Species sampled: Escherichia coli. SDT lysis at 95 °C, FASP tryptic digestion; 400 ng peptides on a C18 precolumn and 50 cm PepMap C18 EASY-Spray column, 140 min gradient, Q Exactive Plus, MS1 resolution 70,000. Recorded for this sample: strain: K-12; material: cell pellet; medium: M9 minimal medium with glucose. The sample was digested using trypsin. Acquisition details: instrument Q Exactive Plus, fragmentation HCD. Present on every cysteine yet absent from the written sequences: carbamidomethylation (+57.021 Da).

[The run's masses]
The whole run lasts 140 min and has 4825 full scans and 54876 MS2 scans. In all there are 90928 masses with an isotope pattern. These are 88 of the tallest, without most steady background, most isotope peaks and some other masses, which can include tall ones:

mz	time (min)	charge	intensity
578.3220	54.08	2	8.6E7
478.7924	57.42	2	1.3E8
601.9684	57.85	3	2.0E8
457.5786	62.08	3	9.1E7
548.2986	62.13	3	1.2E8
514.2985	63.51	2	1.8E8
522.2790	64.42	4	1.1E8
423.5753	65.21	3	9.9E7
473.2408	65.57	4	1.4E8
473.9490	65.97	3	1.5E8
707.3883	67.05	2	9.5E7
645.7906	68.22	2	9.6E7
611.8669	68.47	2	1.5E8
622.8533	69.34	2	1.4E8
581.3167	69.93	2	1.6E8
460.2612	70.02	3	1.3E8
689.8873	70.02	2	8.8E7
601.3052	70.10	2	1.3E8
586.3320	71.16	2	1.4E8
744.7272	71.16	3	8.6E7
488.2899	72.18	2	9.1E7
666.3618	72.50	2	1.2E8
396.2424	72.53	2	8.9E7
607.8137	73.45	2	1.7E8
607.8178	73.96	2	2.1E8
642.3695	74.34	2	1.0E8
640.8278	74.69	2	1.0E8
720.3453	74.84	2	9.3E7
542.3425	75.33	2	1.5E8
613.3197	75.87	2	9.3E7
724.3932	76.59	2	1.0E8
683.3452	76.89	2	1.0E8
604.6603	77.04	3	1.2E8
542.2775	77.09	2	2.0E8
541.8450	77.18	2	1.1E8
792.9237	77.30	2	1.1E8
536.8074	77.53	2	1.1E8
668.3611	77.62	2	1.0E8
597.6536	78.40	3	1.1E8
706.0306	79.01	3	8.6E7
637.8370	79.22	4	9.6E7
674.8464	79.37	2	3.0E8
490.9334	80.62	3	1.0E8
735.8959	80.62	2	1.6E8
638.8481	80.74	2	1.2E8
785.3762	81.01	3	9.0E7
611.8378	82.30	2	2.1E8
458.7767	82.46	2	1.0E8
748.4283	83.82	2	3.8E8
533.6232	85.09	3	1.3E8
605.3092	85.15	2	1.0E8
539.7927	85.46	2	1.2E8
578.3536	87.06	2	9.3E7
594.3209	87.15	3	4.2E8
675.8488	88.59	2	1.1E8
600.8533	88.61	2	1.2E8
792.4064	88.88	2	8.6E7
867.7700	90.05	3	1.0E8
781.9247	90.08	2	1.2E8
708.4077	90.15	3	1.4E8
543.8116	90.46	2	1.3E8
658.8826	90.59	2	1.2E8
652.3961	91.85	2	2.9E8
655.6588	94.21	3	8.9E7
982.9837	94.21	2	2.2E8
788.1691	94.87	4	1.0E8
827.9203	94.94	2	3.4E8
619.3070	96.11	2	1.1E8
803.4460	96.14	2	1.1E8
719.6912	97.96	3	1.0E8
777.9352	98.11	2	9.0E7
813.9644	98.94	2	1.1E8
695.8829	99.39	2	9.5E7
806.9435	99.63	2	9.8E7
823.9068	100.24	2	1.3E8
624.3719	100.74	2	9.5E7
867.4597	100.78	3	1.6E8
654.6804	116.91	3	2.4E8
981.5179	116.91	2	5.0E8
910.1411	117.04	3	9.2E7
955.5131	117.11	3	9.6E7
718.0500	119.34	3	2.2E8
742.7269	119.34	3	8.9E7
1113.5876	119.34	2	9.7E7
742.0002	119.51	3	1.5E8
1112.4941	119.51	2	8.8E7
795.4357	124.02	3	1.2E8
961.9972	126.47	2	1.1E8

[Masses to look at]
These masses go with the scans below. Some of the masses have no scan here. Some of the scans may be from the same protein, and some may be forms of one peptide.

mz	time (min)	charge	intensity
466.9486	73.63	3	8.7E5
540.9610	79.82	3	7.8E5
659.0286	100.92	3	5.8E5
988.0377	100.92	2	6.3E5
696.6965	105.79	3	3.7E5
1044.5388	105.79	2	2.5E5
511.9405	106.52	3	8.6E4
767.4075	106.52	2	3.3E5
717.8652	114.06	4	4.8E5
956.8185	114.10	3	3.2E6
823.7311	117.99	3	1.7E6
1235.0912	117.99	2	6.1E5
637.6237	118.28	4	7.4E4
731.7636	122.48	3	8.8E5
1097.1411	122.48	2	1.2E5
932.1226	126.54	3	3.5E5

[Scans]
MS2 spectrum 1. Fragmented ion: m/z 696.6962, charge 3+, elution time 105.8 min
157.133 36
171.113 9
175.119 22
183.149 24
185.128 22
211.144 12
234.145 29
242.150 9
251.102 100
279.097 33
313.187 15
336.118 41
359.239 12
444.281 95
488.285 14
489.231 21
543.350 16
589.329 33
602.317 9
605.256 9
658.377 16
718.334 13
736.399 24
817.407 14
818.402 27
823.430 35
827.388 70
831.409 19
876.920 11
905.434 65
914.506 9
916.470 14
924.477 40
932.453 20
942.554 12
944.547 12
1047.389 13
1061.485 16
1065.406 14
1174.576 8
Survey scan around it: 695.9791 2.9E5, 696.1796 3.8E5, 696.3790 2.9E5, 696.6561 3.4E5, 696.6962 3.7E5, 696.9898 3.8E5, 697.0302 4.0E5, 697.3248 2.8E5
ID: ALQPIYDLLENCDVPISK [near certain]
From: Isoaspartyl dipeptidase (iadA, P39377)
Interpreted peaks: 157.133 is a2; 185.128 is b2; 234.145 is y2; 313.187 is b3; 444.281 is y4; 489.231 is int. PIYD; 543.350 is y5; 602.317 is int. PIYDL; 658.377 is y6; 818.402 is y7; 831.409 is y14-17(2+); 914.506 is b8; 932.453 is y8; 1061.485 is y9; 1174.576 is y10

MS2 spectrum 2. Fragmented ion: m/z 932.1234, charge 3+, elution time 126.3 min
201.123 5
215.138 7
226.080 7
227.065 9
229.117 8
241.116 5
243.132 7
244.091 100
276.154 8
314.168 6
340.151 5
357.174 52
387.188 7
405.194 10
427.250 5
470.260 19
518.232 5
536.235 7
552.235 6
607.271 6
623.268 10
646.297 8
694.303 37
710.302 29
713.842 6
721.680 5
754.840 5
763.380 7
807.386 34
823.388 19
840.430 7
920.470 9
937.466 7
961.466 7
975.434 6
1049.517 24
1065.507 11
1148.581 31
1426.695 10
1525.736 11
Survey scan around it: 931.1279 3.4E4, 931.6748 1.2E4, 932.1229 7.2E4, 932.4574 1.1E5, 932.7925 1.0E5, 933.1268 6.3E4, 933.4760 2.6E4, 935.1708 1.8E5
ID: unassigned

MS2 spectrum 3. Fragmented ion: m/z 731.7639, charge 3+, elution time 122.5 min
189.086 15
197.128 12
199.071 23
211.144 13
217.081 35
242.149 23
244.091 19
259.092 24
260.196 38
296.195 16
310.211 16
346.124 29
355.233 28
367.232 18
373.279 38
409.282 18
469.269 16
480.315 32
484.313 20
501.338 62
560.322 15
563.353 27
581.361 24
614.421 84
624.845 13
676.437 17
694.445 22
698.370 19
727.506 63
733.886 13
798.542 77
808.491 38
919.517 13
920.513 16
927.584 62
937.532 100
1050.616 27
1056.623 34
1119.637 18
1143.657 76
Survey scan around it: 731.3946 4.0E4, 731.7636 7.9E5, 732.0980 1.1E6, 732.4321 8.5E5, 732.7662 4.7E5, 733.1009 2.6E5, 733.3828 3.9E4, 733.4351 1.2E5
ID: LPVVATLNELSEEALIQILK [very likely]
From: ATP-dependent Clp protease ATP-binding subunit ClpX (clpX, P0A6H3)
Interpreted peaks: 189.086 is int. SE-28; 197.128 is int. PV; 199.071 is int. SE-18; 211.144 is b2; 217.081 is int. SE; 242.149 is int. IQ; 244.091 is int. NE; 259.092 is int. EE; 260.196 is y2; 296.195 is int. PVV; 310.211 is b3; 346.124 is int. SEE; 355.233 is int. LIQ; 367.232 is int. PVVA; 373.279 is y3; 409.282 is b4; 480.315 is b5; 484.313 is y4-17; 501.338 is y4; 563.353 is b6-18; 581.361 is b6; 614.421 is y5; 676.437 is b7-18; 694.445 is b7; 727.506 is y6; 798.542 is y7; 808.491 is b8; 919.517 is b9-18; 920.513 is b9-17; 927.584 is y8; 937.532 is b9; 1050.616 is b10; 1056.623 is y9; 1119.637 is b11-18; 1143.657 is y10

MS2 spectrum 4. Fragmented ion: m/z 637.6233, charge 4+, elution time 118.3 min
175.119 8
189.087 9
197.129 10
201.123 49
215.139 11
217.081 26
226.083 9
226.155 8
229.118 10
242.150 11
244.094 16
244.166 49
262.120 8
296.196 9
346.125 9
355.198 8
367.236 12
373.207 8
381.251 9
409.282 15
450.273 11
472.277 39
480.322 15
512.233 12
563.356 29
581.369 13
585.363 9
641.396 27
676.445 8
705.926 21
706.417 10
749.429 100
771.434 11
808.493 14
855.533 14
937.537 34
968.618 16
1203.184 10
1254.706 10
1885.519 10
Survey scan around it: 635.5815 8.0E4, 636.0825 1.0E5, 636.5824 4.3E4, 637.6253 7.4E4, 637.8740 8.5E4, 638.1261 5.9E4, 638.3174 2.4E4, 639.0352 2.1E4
Against scan 3, the neutral mass is about 354.19 Da heavier. Shared peaks include scan 3's b4, b5, b6, b8 and b9. Shifted by that mass: that scan's y4 to 855.533 (y7 here), y5 to 968.618 (y8 here).
ID: LPVVATLNELSEEALIQILKEPK [near certain]
From: ATP-dependent Clp protease ATP-binding subunit ClpX (clpX, P0A6H3)
Interpreted peaks: 189.087 is int. SE-28; 197.129 is int. PV; 201.123 is int. LS; 215.139 is int. TL; 217.081 is int. SE; 226.083 is int. NE-18; 226.155 is y2-18; 242.150 is y4-18(2+); 244.094 is int. NE; 244.166 is y2; 296.196 is int. PVV; 346.125 is int. SEE; 355.198 is y3-18; 367.236 is int. PVVA; 373.207 is y3; 409.282 is b4; 480.322 is b5; 563.356 is b6-18; 581.369 is b6; 641.396 is y11(2+); 676.445 is b7-18; 705.926 is y12(2+); 749.429 is y13(2+); 808.493 is b8; 855.533 is y7; 937.537 is b9; 968.618 is y8

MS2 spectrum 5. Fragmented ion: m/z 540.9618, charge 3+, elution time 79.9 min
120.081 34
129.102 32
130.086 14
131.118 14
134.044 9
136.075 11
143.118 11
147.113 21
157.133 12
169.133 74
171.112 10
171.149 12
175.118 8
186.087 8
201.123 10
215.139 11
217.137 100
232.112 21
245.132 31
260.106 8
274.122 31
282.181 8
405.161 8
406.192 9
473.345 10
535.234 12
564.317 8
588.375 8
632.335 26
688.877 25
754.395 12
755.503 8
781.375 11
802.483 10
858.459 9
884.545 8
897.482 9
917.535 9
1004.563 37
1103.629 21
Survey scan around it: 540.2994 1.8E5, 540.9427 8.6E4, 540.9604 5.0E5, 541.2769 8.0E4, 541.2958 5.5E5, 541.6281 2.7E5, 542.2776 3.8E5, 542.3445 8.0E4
ID: IMLCVSDTIDKVVK [near certain]
From: Low-affinity inorganic phosphate transporter PitA (pitA, P0AFJ9)
Interpreted peaks: 129.102 is y1-18; 130.086 is y1-17; 147.113 is y1; 215.139 is int. TI; 217.137 is a2; 232.112 is int. CV-28; 245.132 is b2; 260.106 is int. CV; 274.122 is int. LC; 405.161 is int. MLC; 473.345 is y4; 588.375 is y5; 632.335 is y11(2+); 688.877 is y12(2+); 754.395 is y13(2+); 917.535 is y8; 1004.563 is y9; 1103.629 is y10

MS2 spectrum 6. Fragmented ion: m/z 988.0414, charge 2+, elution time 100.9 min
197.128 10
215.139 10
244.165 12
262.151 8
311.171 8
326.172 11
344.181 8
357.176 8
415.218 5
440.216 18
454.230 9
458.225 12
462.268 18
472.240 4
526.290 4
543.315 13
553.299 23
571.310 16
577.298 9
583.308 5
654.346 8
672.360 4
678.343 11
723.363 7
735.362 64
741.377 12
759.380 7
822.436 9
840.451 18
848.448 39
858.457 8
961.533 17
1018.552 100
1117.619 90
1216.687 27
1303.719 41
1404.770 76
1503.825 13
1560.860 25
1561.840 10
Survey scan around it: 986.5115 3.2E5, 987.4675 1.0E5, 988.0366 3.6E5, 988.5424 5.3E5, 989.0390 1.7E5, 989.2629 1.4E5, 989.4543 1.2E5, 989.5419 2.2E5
ID: LTEAGVTSVVGLLGTDSISR [near certain]
From: Isoaspartyl dipeptidase (iadA, P39377)
Interpreted peaks: 197.128 is b2-18; 215.139 is b2; 262.151 is y2; 326.172 is b3-18; 344.181 is b3; 357.176 is int. EAGV; 415.218 is b4; 454.230 is b5-18; 462.268 is y4; 472.240 is b5; 543.315 is a6; 553.299 is b6-18; 571.310 is b6; 577.298 is y5; 654.346 is b7-18; 672.360 is b7; 678.343 is y6; 735.362 is y7; 741.377 is b8-18; 759.380 is b8; 840.451 is b9-18; 848.448 is y8; 858.457 is b9; 961.533 is y9; 1018.552 is y10; 1117.619 is y11; 1216.687 is y12; 1303.719 is y13; 1404.770 is y14; 1503.825 is y15; 1560.860 is y16

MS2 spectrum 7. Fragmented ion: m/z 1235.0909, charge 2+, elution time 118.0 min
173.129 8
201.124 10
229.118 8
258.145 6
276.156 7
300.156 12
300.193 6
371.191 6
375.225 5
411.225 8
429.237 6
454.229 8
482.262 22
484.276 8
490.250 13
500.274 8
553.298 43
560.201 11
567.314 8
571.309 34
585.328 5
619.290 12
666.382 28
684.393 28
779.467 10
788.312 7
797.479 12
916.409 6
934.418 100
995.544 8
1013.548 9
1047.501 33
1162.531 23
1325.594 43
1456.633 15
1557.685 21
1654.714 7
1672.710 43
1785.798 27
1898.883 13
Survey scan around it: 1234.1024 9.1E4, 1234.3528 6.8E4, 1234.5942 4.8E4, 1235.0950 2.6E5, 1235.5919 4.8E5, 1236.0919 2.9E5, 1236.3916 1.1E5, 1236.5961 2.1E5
ID: SIVEAALLDTMYDLPSMEDVEK [near certain]
From: ATP-dependent Clp protease ATP-binding subunit ClpX (clpX, P0A6H3)
Interpreted peaks: 173.129 is a2; 201.124 is b2; 229.118 is int. VE; 258.145 is y2-18; 276.156 is y2; 300.156 is int. VEA; 300.193 is b3; 371.191 is int. VEAA; 375.225 is y3; 411.225 is b4-18; 429.237 is b4; 482.262 is b5-18; 490.250 is y4; 500.274 is b5; 553.298 is b6-18; 560.201 is int. PSMED; 571.309 is b6; 619.290 is y5; 666.382 is b7-18; 684.393 is b7; 779.467 is b8-18; 797.479 is b8; 916.409 is y8-18; 934.418 is y8; 995.544 is b10-18; 1013.548 is b10; 1047.501 is y9; 1162.531 is y10; 1325.594 is y11; 1456.633 is y12; 1557.685 is y13; 1654.714 is y14-18; 1672.710 is y14; 1785.798 is y15; 1898.883 is y16

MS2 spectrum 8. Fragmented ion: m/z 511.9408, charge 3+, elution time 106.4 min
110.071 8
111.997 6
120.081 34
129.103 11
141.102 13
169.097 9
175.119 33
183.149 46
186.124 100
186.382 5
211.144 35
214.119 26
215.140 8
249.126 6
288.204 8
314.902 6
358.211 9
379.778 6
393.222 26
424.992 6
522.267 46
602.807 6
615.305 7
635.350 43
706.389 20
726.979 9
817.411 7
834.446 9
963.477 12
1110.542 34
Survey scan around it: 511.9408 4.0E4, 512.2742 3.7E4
ID: NVPLFEQALEFAR [near certain]
From: Isoaspartyl dipeptidase (iadA, P39377)
Interpreted peaks: 120.081 is imm(F); 175.119 is y1; 183.149 is int. PL-28; 186.124 is a2; 211.144 is int. PL; 214.119 is b2; 358.211 is int. PLF; 393.222 is y3; 522.267 is y4; 635.350 is y5; 706.389 is y6; 817.411 is y7-17; 834.446 is y7; 963.477 is y8; 1110.542 is y9

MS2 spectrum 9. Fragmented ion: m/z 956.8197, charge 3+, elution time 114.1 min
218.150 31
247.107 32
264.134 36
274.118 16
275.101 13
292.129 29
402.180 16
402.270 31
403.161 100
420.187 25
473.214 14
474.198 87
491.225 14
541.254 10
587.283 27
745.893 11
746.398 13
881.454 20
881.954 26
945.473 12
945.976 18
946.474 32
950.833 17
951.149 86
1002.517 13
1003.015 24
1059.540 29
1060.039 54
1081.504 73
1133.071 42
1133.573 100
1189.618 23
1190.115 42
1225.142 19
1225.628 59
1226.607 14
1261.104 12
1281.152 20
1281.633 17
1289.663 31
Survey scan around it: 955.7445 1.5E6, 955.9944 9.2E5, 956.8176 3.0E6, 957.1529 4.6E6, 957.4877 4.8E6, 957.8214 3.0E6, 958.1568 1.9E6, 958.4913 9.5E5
ID: QYQALFNLEGVDLEFRDEALDAIAK [near certain]
From: ATP-dependent Clp protease ATP-binding subunit ClpX (clpX, P0A6H3)
Interpreted peaks: 218.150 is y2; 264.134 is a2; 274.118 is b2-18; 275.101 is b2-17; 292.129 is b2; 402.180 is b3-18; 402.270 is y4; 403.161 is b3-17; 420.187 is b3; 473.214 is b4-18; 474.198 is b4-17; 491.225 is b4; 587.283 is b5-17; 745.893 is y13(2+); 746.398 is y13(2+) M+1; 881.454 is y16(2+); 881.954 is y16(2+) M+1; 945.976 is y17(2+); 946.474 is y17(2+) M+1; 951.149 is precursor-17(3+); 1002.517 is y18(2+); 1003.015 is y18(2+) M+1; 1059.540 is y19(2+); 1060.039 is y19(2+) M+1; 1133.071 is y20(2+); 1133.573 is y20(2+) M+1; 1189.618 is y21(2+); 1190.115 is y21(2+) M+1; 1225.142 is y22(2+); 1261.104 is b22-17(2+)

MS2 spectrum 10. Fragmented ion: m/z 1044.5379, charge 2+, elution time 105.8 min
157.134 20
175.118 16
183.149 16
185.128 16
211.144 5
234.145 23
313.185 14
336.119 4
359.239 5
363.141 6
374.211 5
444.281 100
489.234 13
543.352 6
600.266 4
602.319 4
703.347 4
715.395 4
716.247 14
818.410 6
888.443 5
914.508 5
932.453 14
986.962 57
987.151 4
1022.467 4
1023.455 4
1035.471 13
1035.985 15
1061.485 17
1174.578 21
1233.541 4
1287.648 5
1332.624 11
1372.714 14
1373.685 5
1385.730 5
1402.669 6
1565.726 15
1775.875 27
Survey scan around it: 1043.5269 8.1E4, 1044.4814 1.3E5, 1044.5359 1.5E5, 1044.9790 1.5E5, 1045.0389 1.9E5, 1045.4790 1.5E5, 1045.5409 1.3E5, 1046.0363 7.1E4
Same neutral mass as scan 1, at another charge and at about the same time. Shared peaks include that scan's b8, y2, y4, y5, y7, y8, y9 and y10.
ID: ALQPIYDLLENCDVPISK [near certain]
From: Isoaspartyl dipeptidase (iadA, P39377)
Interpreted peaks: 157.134 is a2; 183.149 is int. PI-28; 185.128 is b2; 211.144 is int. PI; 234.145 is y2; 313.185 is b3; 444.281 is y4; 489.234 is int. PIYD; 543.352 is y5; 602.319 is int. PIYDL; 715.395 is int. PIYDLL; 818.410 is y7; 888.443 is y15(2+); 914.508 is b8; 932.453 is y8; 1061.485 is y9; 1174.578 is y10; 1287.648 is y11; 1402.669 is y12; 1565.726 is y13; 1775.875 is y15

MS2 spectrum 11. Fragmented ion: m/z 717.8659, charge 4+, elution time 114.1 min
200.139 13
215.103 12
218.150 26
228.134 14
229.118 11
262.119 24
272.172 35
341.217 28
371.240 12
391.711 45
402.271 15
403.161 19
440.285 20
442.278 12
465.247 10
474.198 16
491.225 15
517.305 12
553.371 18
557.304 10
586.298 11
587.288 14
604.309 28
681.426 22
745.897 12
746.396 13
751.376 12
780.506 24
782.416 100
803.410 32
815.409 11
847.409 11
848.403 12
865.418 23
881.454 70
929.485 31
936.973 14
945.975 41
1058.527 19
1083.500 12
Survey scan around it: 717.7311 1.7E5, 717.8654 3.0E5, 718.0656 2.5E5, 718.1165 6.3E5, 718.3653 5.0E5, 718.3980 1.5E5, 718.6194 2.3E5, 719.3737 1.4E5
Same neutral mass as scan 9, in a different charge state and at about the same time. Recurring here: scan 9's b4, y2, y4, y13(2+), y16(2+) and y17(2+).
ID: QYQALFNLEGVDLEFRDEALDAIAK [very likely]
From: ATP-dependent Clp protease ATP-binding subunit ClpX (clpX, P0A6H3)
Interpreted peaks: 200.139 is y2-18; 215.103 is int. VD; 218.150 is y2; 228.134 is int. NL; 229.118 is int. DL; 262.119 is int. FN; 402.271 is y4; 403.161 is b3-17; 474.198 is b4-17; 491.225 is b4; 586.298 is b5-18; 587.288 is b5-17; 604.309 is b5; 745.897 is y13(2+); 746.396 is y13(2+) M+1; 751.376 is b6; 803.410 is y14(2+); 847.409 is b7-18; 865.418 is b7; 881.454 is y16(2+); 936.973 is y17-18(2+); 945.975 is y17(2+)

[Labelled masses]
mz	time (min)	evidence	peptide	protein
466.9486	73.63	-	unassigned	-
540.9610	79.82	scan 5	IMLCVSDTIDKVVK	pitA
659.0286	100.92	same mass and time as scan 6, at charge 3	LTEAGVTSVVGLLGTDSISR	iadA
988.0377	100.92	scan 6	LTEAGVTSVVGLLGTDSISR	iadA
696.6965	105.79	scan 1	ALQPIYDLLENCDVPISK	iadA
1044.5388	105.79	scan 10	ALQPIYDLLENCDVPISK	iadA
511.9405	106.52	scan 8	NVPLFEQALEFAR	iadA
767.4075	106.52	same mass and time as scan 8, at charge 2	NVPLFEQALEFAR	iadA
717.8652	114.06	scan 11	QYQALFNLEGVDLEFRDEALDAIAK	clpX
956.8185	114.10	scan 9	QYQALFNLEGVDLEFRDEALDAIAK	clpX
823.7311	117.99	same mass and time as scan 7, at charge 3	SIVEAALLDTMYDLPSMEDVEK	clpX
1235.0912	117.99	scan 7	SIVEAALLDTMYDLPSMEDVEK	clpX
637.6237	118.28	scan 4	LPVVATLNELSEEALIQILKEPK	clpX
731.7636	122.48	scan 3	LPVVATLNELSEEALIQILK	clpX
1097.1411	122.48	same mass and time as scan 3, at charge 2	LPVVATLNELSEEALIQILK	clpX
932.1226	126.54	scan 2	unassigned	-

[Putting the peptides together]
- Scans 1, 6, 8 and 10: 3 peptides of Isoaspartyl dipeptidase (iadA, P39377). These scans cover residues 92-111, 208-225 and 234-246 of its 390 residues.
- Scans 3, 4, 7, 9 and 11: 4 peptides of ATP-dependent Clp protease ATP-binding subunit ClpX (clpX, P0A6H3). These scans cover residues 308-330, 336-360 and 374-395 of its 424 residues.